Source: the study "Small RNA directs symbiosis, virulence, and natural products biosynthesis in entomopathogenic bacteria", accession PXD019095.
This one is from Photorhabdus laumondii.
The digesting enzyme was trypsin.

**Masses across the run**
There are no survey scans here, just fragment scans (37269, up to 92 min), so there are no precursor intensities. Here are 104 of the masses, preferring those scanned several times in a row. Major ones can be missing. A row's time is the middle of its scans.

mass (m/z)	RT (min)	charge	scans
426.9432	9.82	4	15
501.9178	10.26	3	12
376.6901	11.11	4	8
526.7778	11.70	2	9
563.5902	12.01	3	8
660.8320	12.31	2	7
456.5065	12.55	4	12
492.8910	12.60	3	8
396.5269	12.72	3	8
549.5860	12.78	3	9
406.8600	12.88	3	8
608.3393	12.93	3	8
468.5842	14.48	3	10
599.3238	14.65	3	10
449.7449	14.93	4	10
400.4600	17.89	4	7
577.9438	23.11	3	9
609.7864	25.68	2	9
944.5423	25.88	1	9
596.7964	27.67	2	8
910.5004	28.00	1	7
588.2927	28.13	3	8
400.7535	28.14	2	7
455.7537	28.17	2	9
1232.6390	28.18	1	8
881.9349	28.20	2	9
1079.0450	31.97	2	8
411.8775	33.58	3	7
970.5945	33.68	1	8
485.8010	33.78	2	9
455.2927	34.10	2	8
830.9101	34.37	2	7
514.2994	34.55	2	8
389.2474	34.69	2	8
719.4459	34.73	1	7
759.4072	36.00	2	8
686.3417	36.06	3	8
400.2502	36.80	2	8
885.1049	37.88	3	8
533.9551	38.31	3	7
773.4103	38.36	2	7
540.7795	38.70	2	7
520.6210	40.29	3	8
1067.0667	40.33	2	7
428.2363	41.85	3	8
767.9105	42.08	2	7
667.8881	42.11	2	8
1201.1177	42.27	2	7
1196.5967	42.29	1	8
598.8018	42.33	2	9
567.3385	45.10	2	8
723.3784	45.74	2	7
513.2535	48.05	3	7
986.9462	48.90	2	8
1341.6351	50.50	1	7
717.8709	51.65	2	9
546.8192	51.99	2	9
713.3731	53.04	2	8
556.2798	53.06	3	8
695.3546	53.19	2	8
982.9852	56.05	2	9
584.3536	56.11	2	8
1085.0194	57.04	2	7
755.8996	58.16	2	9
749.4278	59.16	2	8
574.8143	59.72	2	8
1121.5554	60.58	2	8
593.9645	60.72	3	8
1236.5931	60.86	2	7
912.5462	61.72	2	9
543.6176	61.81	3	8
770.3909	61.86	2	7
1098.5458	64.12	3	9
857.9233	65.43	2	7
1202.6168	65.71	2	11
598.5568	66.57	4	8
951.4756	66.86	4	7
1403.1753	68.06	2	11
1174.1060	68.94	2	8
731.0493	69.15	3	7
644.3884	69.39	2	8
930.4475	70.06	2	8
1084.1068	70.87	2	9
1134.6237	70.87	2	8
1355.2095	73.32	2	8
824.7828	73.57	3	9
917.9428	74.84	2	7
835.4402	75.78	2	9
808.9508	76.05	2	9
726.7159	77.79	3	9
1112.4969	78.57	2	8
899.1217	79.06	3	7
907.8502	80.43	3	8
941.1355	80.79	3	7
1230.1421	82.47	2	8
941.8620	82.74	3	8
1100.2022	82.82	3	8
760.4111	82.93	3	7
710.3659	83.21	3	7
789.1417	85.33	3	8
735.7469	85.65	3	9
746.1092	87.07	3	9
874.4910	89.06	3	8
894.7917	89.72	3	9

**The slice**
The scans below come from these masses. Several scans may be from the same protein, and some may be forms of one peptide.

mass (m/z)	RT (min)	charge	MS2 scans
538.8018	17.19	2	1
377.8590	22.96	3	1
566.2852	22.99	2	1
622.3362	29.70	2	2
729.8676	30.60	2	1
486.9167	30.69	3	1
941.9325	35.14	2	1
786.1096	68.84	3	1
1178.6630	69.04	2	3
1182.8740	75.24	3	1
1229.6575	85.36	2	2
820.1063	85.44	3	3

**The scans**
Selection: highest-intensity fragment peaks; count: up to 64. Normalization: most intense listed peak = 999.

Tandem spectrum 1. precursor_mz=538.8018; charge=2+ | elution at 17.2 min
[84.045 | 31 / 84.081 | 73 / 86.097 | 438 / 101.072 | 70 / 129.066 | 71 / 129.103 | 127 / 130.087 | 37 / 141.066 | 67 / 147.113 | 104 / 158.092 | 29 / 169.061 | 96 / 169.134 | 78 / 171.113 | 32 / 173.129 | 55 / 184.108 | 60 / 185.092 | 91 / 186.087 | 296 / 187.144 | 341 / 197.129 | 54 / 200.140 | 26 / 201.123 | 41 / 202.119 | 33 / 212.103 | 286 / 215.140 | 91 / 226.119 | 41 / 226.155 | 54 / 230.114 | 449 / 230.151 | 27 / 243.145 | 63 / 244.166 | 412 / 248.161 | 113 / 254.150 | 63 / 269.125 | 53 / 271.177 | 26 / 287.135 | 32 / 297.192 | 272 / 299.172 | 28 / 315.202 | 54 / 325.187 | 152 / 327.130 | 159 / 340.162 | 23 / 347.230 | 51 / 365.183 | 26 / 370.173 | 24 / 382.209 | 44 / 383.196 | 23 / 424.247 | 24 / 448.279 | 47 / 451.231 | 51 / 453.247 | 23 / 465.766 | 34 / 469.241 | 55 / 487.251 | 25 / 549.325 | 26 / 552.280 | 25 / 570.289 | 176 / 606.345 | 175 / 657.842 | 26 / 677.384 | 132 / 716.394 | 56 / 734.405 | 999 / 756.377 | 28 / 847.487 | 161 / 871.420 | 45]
Assigned peaks: 84.081 -> K-NH3 immonium, 86.097 -> L/I immonium, 101.072 -> a_2, 129.066 -> b_2, 129.103 -> y_1-H2O, 130.087 -> y_1-NH3, 147.113 -> y_1, 171.113 -> int(IG), 173.129 -> int(TV-CO), 186.087 -> int(GAG), 187.144 -> int(TI-CO), 197.129 -> int(TI-H2O), 201.123 -> int(TV), 202.119 -> a_3, 212.103 -> b_3-H2O, 215.140 -> int(TI), 230.114 -> b_3, 230.151 -> y_2-H2O, 248.161 -> y_2, 287.135 -> int(GAGT), 299.172 -> int(IGAG), 325.187 -> b_4-H2O, 347.230 -> y_3, 382.209 -> b_5-H2O, 424.247 -> y_9^2+, 448.279 -> y_4, 453.247 -> b_6-H2O, 465.766 -> y_10-H2O^2+, 549.325 -> y_5, 606.345 -> y_6, 677.384 -> y_7, 716.394 -> y_8-H2O, 734.405 -> y_8, 847.487 -> y_9
Suggested sequence: GATIGAGTTVTK
Confidence: 0.99
Next best: none close

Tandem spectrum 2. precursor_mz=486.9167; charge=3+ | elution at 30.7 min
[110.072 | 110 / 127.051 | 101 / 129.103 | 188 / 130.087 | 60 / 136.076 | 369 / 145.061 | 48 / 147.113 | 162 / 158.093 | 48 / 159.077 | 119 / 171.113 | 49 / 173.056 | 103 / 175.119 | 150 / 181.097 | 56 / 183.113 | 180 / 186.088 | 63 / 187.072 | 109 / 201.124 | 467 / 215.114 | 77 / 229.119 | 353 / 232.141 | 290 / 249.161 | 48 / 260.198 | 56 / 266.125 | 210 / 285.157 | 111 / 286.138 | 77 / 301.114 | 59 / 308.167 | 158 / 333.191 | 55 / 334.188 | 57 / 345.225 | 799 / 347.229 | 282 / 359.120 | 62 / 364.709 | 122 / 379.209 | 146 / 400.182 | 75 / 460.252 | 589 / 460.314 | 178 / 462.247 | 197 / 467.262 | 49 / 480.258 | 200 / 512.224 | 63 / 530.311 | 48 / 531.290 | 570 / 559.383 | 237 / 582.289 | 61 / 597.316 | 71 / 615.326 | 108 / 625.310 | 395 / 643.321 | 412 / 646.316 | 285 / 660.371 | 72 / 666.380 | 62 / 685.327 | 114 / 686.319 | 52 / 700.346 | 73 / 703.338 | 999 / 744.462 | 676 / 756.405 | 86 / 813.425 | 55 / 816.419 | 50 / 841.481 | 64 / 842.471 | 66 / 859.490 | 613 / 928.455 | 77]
Assigned peaks: 110.072 -> H immonium, 136.076 -> Y immonium, 145.061 -> int(GD-CO), 158.093 -> y_1-NH3, 159.077 -> int(DA-CO), 171.113 -> int(LG), 173.056 -> int(GD), 175.119 -> y_1, 187.072 -> int(DA), 215.114 -> y_2-NH3, 232.141 -> y_2, 266.125 -> b_3, 308.167 -> int(GHL), 345.225 -> y_3, 359.120 -> int(GDAD), 379.209 -> b_4, 460.252 -> y_4, 462.247 -> b_5-H2O, 480.258 -> b_5, 531.290 -> y_5, 597.316 -> y_11^2+, 615.326 -> a_6, 625.310 -> b_6-H2O, 643.321 -> b_6, 646.316 -> y_6, 685.327 -> y_7-H2O, 686.319 -> y_7-H2O isotope, 703.338 -> y_7, 756.405 -> b_7, 813.425 -> b_8, 816.419 -> y_8, 928.455 -> b_9
Suggested sequence: AGHLTYLGDADIGR
Confidence: 0.99
Next best: none close
Probably mixed in: LDGQVISIK (2+), giving 147.113 -> y_1, 229.119 -> b_2, 260.198 -> y_2, 286.138 -> b_3, 347.229 -> y_3, 460.314 -> y_4, 559.383 -> y_5, 744.462 -> y_7, 859.490 -> y_8

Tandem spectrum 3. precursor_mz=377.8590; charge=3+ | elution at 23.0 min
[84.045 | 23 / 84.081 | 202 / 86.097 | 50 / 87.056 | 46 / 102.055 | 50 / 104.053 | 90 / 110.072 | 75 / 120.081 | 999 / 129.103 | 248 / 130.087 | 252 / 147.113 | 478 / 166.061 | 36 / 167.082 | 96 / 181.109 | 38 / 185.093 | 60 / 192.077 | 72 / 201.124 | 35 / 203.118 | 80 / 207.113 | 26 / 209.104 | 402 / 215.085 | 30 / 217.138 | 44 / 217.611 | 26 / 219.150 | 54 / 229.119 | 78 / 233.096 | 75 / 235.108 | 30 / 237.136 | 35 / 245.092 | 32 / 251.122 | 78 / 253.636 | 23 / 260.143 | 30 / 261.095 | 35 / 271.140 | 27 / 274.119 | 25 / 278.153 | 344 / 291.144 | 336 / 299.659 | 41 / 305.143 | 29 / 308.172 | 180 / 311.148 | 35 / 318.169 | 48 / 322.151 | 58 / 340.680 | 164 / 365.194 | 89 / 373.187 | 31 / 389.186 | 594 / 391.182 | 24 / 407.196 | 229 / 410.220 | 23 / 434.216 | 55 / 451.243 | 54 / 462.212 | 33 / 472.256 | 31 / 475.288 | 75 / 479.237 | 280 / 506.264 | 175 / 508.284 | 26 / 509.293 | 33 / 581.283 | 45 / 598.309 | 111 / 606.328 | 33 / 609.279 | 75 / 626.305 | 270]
Assigned peaks: 84.045 -> E-H2O immonium, 84.081 -> K-NH3 immonium, 87.056 -> N immonium, 102.055 -> E immonium, 104.053 -> M immonium, 110.072 -> H immonium, 120.081 -> F immonium, 129.103 -> y_1-H2O, 130.087 -> y_1-NH3, 147.113 -> y_1, 181.109 -> a_2, 201.124 -> int(VE-CO), 209.104 -> b_2, 229.119 -> int(VE), 233.096 -> int(EM-CO), 237.136 -> int(HV), 253.636 -> y_4^2+, 260.143 -> y_2-H2O, 261.095 -> int(EM), 271.140 -> int(VGN), 278.153 -> y_2, 305.143 -> b_6-NH3^2+, 308.172 -> b_3, 318.169 -> y_5-H2O^2+, 365.194 -> b_4, 389.186 -> y_3-H2O, 407.196 -> y_3, 451.243 -> a_5, 462.212 -> b_5-NH3, 479.237 -> b_5, 506.264 -> y_4, 598.309 -> a_6, 609.279 -> b_6-NH3, 626.305 -> b_6
Suggested sequence: AHVGNFVEMK
Confidence: 0.99
Next best: none close

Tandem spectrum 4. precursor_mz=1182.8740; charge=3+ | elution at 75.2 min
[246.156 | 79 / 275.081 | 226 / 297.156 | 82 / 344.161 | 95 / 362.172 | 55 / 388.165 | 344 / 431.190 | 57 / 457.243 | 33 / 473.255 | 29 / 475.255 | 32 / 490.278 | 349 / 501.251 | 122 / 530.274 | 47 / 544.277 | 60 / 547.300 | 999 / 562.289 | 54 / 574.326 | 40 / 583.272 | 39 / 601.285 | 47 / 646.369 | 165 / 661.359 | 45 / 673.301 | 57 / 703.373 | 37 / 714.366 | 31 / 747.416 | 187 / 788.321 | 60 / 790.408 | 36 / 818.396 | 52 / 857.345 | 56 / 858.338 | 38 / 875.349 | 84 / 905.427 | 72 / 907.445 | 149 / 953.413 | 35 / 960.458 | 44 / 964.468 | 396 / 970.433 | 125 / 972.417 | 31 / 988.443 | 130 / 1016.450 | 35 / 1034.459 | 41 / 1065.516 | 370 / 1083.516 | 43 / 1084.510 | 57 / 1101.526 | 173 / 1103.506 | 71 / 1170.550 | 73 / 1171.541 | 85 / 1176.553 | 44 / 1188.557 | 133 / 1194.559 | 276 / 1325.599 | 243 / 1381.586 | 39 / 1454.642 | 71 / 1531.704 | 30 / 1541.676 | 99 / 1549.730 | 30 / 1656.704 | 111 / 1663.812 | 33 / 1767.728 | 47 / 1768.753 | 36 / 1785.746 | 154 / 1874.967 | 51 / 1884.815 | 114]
Assigned peaks: 246.156 -> y_2, 275.081 -> b_2, 344.161 -> int(PYT-H2O), 362.172 -> int(PYT), 388.165 -> b_3, 473.255 -> y_4-NH3, 475.255 -> int(PYTI), 490.278 -> y_4, 501.251 -> b_4, 530.274 -> y_5-NH3, 547.300 -> y_5, 574.326 -> int(PYTIV), 646.369 -> y_6, 673.301 -> b_6, 703.373 -> int(PYTIVE), 747.416 -> y_7, 788.321 -> b_7, 857.345 -> b_8-H2O, 858.338 -> b_8-NH3, 907.445 -> y_8, 960.458 -> a_9, 964.468 -> y_9, 970.433 -> b_9-H2O, 988.443 -> b_9, 1065.516 -> y_10, 1083.516 -> b_10-H2O, 1084.510 -> b_10-H2O isotope, 1101.526 -> b_10, 1170.550 -> b_11-H2O, 1171.541 -> b_11-NH3, 1176.553 -> y_11-H2O, 1188.557 -> b_11, 1194.559 -> y_11, 1325.599 -> y_12, 1454.642 -> y_13, 1531.704 -> b_14-H2O, 1541.676 -> y_14, 1549.730 -> b_14, 1656.704 -> y_15, 1767.728 -> y_16-H2O, 1768.753 -> y_16-H2O isotope, 1785.746 -> y_16, 1884.815 -> y_17
Suggested sequence: NC[Carbamidomethyl]IIGDDSIISPYTIVEDSEMETGC[Carbamidomethyl]TVGPFAR
Confidence: 0.99
Next best: none close

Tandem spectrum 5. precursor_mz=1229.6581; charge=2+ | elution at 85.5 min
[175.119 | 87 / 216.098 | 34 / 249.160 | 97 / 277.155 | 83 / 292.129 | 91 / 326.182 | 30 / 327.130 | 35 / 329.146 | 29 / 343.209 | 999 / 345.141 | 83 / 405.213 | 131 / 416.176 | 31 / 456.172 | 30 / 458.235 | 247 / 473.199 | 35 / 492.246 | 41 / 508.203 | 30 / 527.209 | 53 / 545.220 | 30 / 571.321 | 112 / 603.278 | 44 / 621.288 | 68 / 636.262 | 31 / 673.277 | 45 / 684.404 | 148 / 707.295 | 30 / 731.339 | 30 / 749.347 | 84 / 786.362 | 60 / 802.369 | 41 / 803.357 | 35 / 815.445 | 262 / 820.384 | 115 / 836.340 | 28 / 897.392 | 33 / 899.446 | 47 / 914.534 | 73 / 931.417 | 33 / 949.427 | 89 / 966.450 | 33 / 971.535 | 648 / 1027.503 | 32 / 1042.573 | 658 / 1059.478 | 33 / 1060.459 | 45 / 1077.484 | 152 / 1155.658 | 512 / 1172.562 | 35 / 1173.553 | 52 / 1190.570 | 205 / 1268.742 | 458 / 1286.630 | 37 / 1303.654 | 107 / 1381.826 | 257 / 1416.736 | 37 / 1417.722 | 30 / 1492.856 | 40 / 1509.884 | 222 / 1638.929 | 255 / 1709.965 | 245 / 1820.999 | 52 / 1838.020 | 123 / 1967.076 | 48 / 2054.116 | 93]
Assigned peaks: 175.119 -> y_1, 216.098 -> int(QS), 249.160 -> a_2, 277.155 -> b_2, 292.129 -> int(YQ), 326.182 -> y_3-NH3, 327.130 -> int(QSE-H2O), 329.146 -> int(EQA), 343.209 -> y_3, 345.141 -> int(QSE), 405.213 -> b_3, 416.176 -> int(SEQA), 458.235 -> y_4, 473.199 -> int(QSEQ), 492.246 -> b_4, 508.203 -> int(YQSE), 571.321 -> y_5, 603.278 -> b_5-H2O, 621.288 -> b_5, 684.404 -> y_6, 731.339 -> b_6-H2O, 749.347 -> b_6, 802.369 -> b_7-H2O, 803.357 -> b_7-NH3, 815.445 -> y_7, 820.384 -> b_7, 931.417 -> b_8-H2O, 949.427 -> b_8, 971.535 -> y_9, 1042.573 -> y_10, 1059.478 -> b_9-H2O, 1060.459 -> b_9-NH3, 1077.484 -> b_9, 1155.658 -> y_11, 1172.562 -> b_10-H2O, 1173.553 -> b_10-NH3, 1190.570 -> b_10, 1268.742 -> y_12, 1286.630 -> b_11-NH3, 1303.654 -> b_11, 1381.826 -> y_13, 1416.736 -> b_12, 1417.722 -> b_12 isotope, 1492.856 -> y_14-NH3, 1509.884 -> y_14, 1638.929 -> y_15, 1709.965 -> y_16, 1820.999 -> y_17-NH3, 1838.020 -> y_17, 1967.076 -> y_18
Suggested sequence: IYQSEQAEQLLLAGVMLLDPAR
Confidence: 0.99
Next best: none close

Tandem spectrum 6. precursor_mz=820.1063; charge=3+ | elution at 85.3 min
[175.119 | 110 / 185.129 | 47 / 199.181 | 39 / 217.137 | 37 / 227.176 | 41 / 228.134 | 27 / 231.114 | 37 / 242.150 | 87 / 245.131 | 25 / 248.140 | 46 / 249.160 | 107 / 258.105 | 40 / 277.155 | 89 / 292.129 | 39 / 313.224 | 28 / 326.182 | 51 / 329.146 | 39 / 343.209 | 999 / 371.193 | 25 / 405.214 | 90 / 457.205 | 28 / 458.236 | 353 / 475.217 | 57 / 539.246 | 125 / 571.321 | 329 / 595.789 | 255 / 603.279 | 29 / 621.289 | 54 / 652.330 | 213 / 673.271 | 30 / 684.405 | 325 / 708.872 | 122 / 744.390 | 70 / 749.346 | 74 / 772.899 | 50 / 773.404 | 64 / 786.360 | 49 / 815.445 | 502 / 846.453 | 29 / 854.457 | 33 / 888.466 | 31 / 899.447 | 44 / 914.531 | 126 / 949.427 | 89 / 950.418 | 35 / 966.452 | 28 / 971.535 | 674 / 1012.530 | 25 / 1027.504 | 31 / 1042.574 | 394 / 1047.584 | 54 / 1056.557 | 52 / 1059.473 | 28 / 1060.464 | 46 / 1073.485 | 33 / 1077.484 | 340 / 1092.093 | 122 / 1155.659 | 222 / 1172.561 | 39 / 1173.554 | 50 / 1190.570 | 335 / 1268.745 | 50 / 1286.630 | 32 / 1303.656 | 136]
Same neutral mass as scan 5, at another charge and at about the same time. Recurring here: that scan's y_4, y_5, y_6, y_7, y_9, y_10, y_11 and y_12.
Assigned peaks: 175.119 -> y_1, 185.129 -> int(LA), 199.181 -> int(LL-CO), 217.137 -> int(ML-CO), 227.176 -> int(LL), 228.134 -> int(AGV), 231.114 -> int(VM), 242.150 -> int(QL), 245.131 -> int(ML), 249.160 -> a_2, 258.105 -> int(EQ), 277.155 -> b_2, 292.129 -> int(YQ), 326.182 -> y_3-NH3, 329.146 -> int(EQA), 343.209 -> y_3, 371.193 -> int(EQL), 405.214 -> b_3, 457.205 -> int(QAEQ), 458.236 -> y_4, 475.217 -> b_4-NH3, 571.321 -> y_5, 603.279 -> b_5-H2O, 621.289 -> b_5, 684.405 -> y_6, 749.346 -> b_6, 815.445 -> y_7, 949.427 -> b_8, 950.418 -> b_8 isotope, 971.535 -> y_9, 1042.574 -> y_10, 1059.473 -> b_9-H2O, 1060.464 -> b_9-NH3, 1077.484 -> b_9, 1155.659 -> y_11, 1172.561 -> b_10-H2O, 1173.554 -> b_10-NH3, 1190.570 -> b_10, 1268.745 -> y_12, 1286.630 -> b_11-NH3, 1303.656 -> b_11
Suggested sequence: IYQSEQAEQLLLAGVMLLDPAR
Confidence: 0.99
Next best: none close

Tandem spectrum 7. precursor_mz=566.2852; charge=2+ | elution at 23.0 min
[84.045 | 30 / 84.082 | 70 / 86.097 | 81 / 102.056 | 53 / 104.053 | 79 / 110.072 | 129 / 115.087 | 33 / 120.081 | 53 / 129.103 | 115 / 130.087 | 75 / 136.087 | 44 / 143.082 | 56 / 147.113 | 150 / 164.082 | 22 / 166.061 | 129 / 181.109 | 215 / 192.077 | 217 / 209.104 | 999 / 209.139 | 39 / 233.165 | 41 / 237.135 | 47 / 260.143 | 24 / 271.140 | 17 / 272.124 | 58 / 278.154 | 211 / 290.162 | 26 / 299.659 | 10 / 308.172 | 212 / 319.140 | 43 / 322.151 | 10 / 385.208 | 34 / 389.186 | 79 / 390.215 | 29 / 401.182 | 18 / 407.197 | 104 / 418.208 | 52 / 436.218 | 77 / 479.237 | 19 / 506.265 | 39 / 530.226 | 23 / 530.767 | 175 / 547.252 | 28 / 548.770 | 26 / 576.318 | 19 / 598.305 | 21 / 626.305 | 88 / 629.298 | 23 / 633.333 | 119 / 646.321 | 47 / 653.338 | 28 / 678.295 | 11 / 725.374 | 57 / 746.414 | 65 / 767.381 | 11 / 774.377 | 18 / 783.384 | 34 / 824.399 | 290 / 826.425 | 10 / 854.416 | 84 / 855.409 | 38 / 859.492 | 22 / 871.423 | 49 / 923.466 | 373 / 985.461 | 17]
Same neutral mass as scan 3, in a different charge state and at about the same time. Recurring here: that scan's b_2, b_3, b_5, b_6, y_1, y_2, y_3 and y_4.
Assigned peaks: 84.045 -> E-H2O immonium, 84.082 -> K-NH3 immonium, 102.056 -> E immonium, 104.053 -> M immonium, 110.072 -> H immonium, 120.081 -> F immonium, 129.103 -> y_1-H2O, 130.087 -> y_1-NH3, 147.113 -> y_1, 181.109 -> a_2, 209.104 -> b_2, 209.139 -> int(HV-CO), 237.135 -> int(HV), 260.143 -> y_2-H2O, 271.140 -> int(VGN), 278.154 -> y_2, 290.162 -> b_3-H2O, 308.172 -> b_3, 319.140 -> int(GNF), 389.186 -> y_3-H2O, 407.197 -> y_3, 418.208 -> int(VGNF), 479.237 -> b_5, 506.265 -> y_4, 530.767 -> y_9^2+, 598.305 -> a_6, 626.305 -> b_6, 653.338 -> y_5, 725.374 -> b_7, 767.381 -> y_6, 824.399 -> y_7, 826.425 -> a_8, 854.416 -> b_8, 855.409 -> b_8 isotope, 923.466 -> y_8, 985.461 -> b_9
Suggested sequence: AHVGNFVEMK
Confidence: 0.99
Next best: none close
Probably mixed in: AAELLGTTQAR (2+), giving 143.082 -> b_2, 272.124 -> b_3, 385.208 -> b_4, 576.318 -> y_5, 633.333 -> y_6, 746.414 -> y_7, 859.492 -> y_8

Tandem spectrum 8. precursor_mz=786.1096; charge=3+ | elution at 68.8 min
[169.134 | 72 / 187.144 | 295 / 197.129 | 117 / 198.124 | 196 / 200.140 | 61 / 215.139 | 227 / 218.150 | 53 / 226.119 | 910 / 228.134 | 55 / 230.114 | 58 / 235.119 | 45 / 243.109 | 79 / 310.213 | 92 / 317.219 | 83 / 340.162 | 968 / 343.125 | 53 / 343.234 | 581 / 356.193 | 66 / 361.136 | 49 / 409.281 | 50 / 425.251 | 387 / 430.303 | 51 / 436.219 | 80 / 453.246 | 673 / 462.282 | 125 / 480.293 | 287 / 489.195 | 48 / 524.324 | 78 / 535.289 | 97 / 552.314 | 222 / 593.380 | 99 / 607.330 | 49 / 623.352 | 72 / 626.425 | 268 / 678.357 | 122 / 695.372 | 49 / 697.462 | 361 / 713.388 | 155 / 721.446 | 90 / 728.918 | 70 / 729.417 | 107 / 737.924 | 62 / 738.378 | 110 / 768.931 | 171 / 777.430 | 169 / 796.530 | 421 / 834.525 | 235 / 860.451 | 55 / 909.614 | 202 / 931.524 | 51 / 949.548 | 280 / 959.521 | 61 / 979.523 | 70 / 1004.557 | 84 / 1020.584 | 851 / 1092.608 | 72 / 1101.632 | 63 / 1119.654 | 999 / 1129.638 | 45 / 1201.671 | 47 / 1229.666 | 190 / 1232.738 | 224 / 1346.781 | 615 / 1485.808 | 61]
Assigned peaks: 187.144 -> a_2, 197.129 -> b_2-H2O, 200.140 -> y_2-H2O, 215.139 -> b_2, 218.150 -> y_2, 310.213 -> b_3-H2O, 317.219 -> y_3, 361.136 -> int(GSDT), 409.281 -> int(PVIV), 430.303 -> y_4, 626.425 -> y_6, 695.372 -> b_7-H2O, 697.462 -> y_7, 713.388 -> b_7, 796.530 -> y_8, 860.451 -> b_8, 909.614 -> y_9, 931.524 -> a_9, 959.521 -> b_9
Suggested sequence: TIIGDNVFVGSDTQLVAPVIVAK
Confidence: 0.99
Next best: none close

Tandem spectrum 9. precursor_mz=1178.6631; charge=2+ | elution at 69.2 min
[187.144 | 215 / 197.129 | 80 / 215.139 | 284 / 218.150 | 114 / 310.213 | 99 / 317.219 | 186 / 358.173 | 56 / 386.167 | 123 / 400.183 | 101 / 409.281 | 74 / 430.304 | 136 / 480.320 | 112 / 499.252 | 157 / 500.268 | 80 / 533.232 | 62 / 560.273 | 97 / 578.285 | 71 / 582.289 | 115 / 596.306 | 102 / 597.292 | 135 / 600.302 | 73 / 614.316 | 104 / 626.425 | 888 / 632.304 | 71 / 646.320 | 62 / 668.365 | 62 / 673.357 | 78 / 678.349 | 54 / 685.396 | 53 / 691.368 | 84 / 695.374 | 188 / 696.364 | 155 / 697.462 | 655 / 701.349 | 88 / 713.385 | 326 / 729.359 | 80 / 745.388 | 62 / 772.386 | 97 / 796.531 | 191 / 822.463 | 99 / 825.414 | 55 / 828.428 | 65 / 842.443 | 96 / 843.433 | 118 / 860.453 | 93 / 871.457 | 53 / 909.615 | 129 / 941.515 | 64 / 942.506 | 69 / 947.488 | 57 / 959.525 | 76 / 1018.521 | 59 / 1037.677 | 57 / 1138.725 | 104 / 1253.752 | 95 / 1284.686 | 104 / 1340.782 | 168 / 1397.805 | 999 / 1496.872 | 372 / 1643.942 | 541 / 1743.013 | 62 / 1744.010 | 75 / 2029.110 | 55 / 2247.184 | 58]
Same neutral mass as scan 8, at another charge and at about the same time. Recurring here: scan 8's b_9, y_2, y_3, y_4, y_6, y_7, y_8 and y_9.
Assigned peaks: 187.144 -> a_2, 197.129 -> b_2-H2O, 215.139 -> b_2, 218.150 -> y_2, 310.213 -> b_3-H2O, 317.219 -> y_3, 386.167 -> int(GDNV), 400.183 -> int(IGDN), 409.281 -> int(PVIV), 430.304 -> y_4, 480.320 -> int(PVIVA), 500.268 -> b_5, 596.306 -> b_6-H2O, 597.292 -> b_6-NH3, 614.316 -> b_6, 626.425 -> y_6, 685.396 -> a_7, 695.374 -> b_7-H2O, 696.364 -> b_7-NH3, 697.462 -> y_7, 713.385 -> b_7, 796.531 -> y_8, 842.443 -> b_8-H2O, 843.433 -> b_8-NH3, 860.453 -> b_8, 909.615 -> y_9, 941.515 -> b_9-H2O, 942.506 -> b_9-H2O isotope, 959.525 -> b_9, 1037.677 -> y_10, 1138.725 -> y_11, 1253.752 -> y_12, 1340.782 -> y_13, 1397.805 -> y_14, 1496.872 -> y_15, 1643.942 -> y_16, 1743.013 -> y_17, 1744.010 -> y_17 isotope, 2029.110 -> y_20
Suggested sequence: TIIGDNVFVGSDTQLVAPVIVAK
Confidence: 0.99
Next best: none close

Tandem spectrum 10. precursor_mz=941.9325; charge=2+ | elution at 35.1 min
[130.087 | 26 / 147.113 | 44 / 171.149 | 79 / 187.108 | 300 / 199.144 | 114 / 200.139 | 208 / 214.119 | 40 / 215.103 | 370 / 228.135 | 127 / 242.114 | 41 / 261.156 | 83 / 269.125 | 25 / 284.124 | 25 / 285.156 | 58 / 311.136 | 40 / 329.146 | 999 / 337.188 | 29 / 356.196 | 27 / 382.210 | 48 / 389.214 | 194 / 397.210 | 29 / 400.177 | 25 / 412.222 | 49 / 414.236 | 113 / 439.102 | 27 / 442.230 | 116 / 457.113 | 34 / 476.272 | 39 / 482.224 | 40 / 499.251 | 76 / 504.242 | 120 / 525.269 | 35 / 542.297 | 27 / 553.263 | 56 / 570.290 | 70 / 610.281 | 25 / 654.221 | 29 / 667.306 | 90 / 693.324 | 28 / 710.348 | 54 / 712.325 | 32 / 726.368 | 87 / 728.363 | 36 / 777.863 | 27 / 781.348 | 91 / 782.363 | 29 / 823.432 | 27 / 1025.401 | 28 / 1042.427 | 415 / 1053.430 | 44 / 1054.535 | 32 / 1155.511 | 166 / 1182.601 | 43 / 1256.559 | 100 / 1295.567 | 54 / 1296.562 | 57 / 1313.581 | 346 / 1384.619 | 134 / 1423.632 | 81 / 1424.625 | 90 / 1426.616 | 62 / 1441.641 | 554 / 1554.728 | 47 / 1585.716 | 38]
Assigned peaks: 130.087 -> y_1-NH3, 147.113 -> y_1, 187.108 -> a_2, 200.139 -> int(NI-CO), 214.119 -> int(VN), 215.103 -> b_2, 228.135 -> int(NI), 261.156 -> y_2, 285.156 -> int(NIG), 311.136 -> b_3-H2O, 329.146 -> b_3, 356.196 -> int(NIGA), 389.214 -> y_4, 414.236 -> a_4, 442.230 -> b_4, 482.224 -> b_5-NH3, 499.251 -> b_5, 504.242 -> y_5, 542.297 -> a_6, 553.263 -> b_6-NH3, 570.290 -> b_6, 610.281 -> b_7-NH3, 667.306 -> y_6, 710.348 -> b_8-H2O, 712.325 -> y_14-H2O^2+, 728.363 -> b_8, 777.863 -> y_15^2+, 781.348 -> y_7, 782.363 -> y_7 isotope, 823.432 -> b_9-H2O, 1025.401 -> y_9-NH3, 1042.427 -> y_9, 1155.511 -> y_10, 1256.559 -> y_11, 1295.567 -> y_12-H2O, 1296.562 -> y_12-NH3, 1313.581 -> y_12, 1384.619 -> y_13, 1423.632 -> y_14-H2O, 1424.625 -> y_14-NH3, 1441.641 -> y_14, 1554.728 -> y_15
Suggested sequence: DVNIGAGTITC[Carbamidomethyl]NYDGANK
Confidence: 0.99
Next best: none close
Probably mixed in: VVVDC[Carbamidomethyl]QQNTISYSELK (2+), giving 199.144 -> b_2, 476.272 -> y_4, 726.368 -> y_6, 1054.535 -> y_9, 1182.601 -> y_10, 1585.716 -> y_13

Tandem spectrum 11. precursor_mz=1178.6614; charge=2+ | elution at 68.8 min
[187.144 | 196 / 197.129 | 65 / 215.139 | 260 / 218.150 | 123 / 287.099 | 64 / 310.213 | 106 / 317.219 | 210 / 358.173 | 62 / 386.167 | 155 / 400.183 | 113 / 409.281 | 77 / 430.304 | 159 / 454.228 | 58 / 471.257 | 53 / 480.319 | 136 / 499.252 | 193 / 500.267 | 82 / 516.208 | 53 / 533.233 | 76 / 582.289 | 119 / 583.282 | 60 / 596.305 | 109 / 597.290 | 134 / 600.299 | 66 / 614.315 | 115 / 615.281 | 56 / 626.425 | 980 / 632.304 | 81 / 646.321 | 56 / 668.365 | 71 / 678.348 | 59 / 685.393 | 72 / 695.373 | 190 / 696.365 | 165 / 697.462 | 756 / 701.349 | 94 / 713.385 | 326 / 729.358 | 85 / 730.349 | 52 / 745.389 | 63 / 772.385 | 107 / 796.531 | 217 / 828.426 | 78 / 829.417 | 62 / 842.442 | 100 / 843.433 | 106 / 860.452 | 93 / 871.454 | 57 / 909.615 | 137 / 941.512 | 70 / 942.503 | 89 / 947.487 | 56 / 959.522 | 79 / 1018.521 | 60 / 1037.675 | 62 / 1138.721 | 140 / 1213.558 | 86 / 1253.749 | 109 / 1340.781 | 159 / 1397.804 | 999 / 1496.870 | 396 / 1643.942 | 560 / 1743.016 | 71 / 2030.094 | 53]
Same neutral mass as scan 8, in a different charge state and at about the same time. Recurring here: that scan's b_9, y_2, y_3, y_4, y_6, y_7, y_8 and y_9.
Assigned peaks: 187.144 -> a_2, 197.129 -> b_2-H2O, 215.139 -> b_2, 218.150 -> y_2, 287.099 -> int(GDN), 310.213 -> b_3-H2O, 317.219 -> y_3, 386.167 -> int(GDNV), 400.183 -> int(IGDN), 409.281 -> int(PVIV), 430.304 -> y_4, 480.319 -> int(PVIVA), 500.267 -> b_5, 596.305 -> b_6-H2O, 597.290 -> b_6-NH3, 614.315 -> b_6, 626.425 -> y_6, 685.393 -> a_7, 695.373 -> b_7-H2O, 696.365 -> b_7-H2O isotope, 697.462 -> y_7, 713.385 -> b_7, 796.531 -> y_8, 842.442 -> b_8-H2O, 843.433 -> b_8-NH3, 860.452 -> b_8, 909.615 -> y_9, 941.512 -> b_9-H2O, 942.503 -> b_9-NH3, 959.522 -> b_9, 1037.675 -> y_10, 1138.721 -> y_11, 1253.749 -> y_12, 1340.781 -> y_13, 1397.804 -> y_14, 1496.870 -> y_15, 1643.942 -> y_16, 1743.016 -> y_17
Suggested sequence: TIIGDNVFVGSDTQLVAPVIVAK
Confidence: 0.99
Next best: none close

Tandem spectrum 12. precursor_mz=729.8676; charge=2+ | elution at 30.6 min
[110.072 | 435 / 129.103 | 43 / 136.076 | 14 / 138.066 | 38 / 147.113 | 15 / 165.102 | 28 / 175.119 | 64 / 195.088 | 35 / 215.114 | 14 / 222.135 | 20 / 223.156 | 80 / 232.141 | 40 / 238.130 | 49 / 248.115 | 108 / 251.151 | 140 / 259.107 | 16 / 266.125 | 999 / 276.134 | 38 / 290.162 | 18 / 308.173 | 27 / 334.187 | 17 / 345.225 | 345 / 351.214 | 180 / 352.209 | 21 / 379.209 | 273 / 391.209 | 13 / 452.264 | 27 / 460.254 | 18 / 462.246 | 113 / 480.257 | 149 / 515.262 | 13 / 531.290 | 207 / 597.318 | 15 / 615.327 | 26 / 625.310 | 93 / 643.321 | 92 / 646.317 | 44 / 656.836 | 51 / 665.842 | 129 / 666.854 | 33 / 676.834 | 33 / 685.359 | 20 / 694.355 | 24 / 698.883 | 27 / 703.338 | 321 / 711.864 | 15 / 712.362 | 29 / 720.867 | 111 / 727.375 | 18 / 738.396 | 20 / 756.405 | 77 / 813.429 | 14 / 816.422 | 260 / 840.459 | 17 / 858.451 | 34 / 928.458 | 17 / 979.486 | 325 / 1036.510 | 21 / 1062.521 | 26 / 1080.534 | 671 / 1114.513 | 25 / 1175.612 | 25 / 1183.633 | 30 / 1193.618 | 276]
The same neutral mass as scan 2, at another charge and at about the same time. The peaks in common include scan 2's y_2, y_3, y_4, y_5, y_6, y_7, y_8 and y_11^2+.
Assigned peaks: 110.072 -> H immonium, 136.076 -> Y immonium, 175.119 -> y_1, 195.088 -> int(GH), 215.114 -> y_2-NH3, 223.156 -> int(HL-CO), 232.141 -> y_2, 238.130 -> a_3, 248.115 -> b_3-H2O, 251.151 -> int(HL), 266.125 -> b_3, 308.173 -> int(GHL), 345.225 -> y_3, 351.214 -> a_4, 379.209 -> b_4, 452.264 -> a_5, 460.254 -> y_4, 462.246 -> b_5-H2O, 480.257 -> b_5, 515.262 -> int(HLTY), 531.290 -> y_5, 597.318 -> y_11^2+, 615.327 -> a_6, 625.310 -> b_6-H2O, 643.321 -> b_6, 646.317 -> y_6, 656.836 -> y_12-H2O^2+, 665.842 -> y_12^2+, 694.355 -> y_13^2+, 703.338 -> y_7, 720.867 -> precursor-H2O^2+, 738.396 -> b_7-H2O, 756.405 -> b_7, 813.429 -> b_8, 816.422 -> y_8, 928.458 -> b_9, 979.486 -> y_9, 1062.521 -> y_10-H2O, 1080.534 -> y_10, 1114.513 -> b_11, 1175.612 -> y_11-H2O, 1193.618 -> y_11
Suggested sequence: AGHLTYLGDADIGR
Confidence: 0.90
Next best: none close

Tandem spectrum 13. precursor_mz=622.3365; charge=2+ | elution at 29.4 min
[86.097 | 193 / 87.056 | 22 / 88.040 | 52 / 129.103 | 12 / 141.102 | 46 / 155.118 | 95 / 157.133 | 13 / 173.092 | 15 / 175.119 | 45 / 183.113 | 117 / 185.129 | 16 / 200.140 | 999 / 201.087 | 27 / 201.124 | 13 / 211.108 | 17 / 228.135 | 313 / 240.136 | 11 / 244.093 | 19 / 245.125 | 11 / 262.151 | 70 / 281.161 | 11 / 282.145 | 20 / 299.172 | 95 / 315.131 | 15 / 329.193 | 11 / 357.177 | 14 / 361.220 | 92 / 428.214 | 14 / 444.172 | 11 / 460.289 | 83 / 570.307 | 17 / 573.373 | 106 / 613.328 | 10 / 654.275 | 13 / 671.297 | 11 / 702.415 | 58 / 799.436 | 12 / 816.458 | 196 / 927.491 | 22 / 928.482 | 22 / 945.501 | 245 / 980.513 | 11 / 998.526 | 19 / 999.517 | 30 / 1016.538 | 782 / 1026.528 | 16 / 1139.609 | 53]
Assigned peaks: 86.097 -> L/I immonium, 87.056 -> a_1, 157.133 -> int(IA-CO), 173.092 -> int(AE-CO), 175.119 -> y_1, 185.129 -> int(IA), 200.140 -> a_2, 201.087 -> int(AE), 211.108 -> b_2-NH3, 228.135 -> b_2, 244.093 -> int(EN), 245.125 -> y_2-NH3, 262.151 -> y_2, 281.161 -> b_3-H2O, 282.145 -> b_3-NH3, 299.172 -> b_3, 315.131 -> int(AEN), 357.177 -> int(NEL), 361.220 -> y_3, 428.214 -> b_4, 444.172 -> int(AENE), 460.289 -> y_4, 573.373 -> y_5, 613.328 -> precursor-H2O^2+, 654.275 -> b_6-NH3, 671.297 -> b_6, 702.415 -> y_6, 799.436 -> y_7-NH3, 816.458 -> y_7, 927.491 -> y_8-H2O, 928.482 -> y_8-NH3, 945.501 -> y_8, 998.526 -> y_9-H2O, 999.517 -> y_9-NH3, 1016.538 -> y_9
Suggested sequence: NIAENELVVSR
Confidence: 0.99
Next best: none close

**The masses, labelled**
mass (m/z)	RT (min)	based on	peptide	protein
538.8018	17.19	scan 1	GATIGAGTTVTK	glmU
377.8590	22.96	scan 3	AHVGNFVEMK	glmU
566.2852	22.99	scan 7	AHVGNFVEMK	glmU
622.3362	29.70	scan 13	NIAENELVVSR	glmU
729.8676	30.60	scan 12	AGHLTYLGDADIGR	glmU
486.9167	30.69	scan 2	AGHLTYLGDADIGR	glmU
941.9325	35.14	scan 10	DVNIGAGTITC[Carbamidomethyl]NYDGANK	glmU
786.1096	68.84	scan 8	TIIGDNVFVGSDTQLVAPVIVAK	glmU
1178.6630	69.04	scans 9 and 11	TIIGDNVFVGSDTQLVAPVIVAK	glmU
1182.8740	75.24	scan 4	NC[Carbamidomethyl]IIGDDSIISPYTIVEDSEMETGC[Carbamidomethyl]TVGPFAR	glmU
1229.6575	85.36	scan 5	IYQSEQAEQLLLAGVMLLDPAR	glmU
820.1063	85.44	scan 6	IYQSEQAEQLLLAGVMLLDPAR	glmU

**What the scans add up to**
- Scans 1, 2, 3, 4, 5, 6, 7, 8, 9, 10, 11, 12 and 13: 8 peptides of Bifunctional protein GlmU (glmU, Q7NA96). These scans cover residues 238-259, 300-331, 342-351, 361-392 and 395-440 of its 457 residues.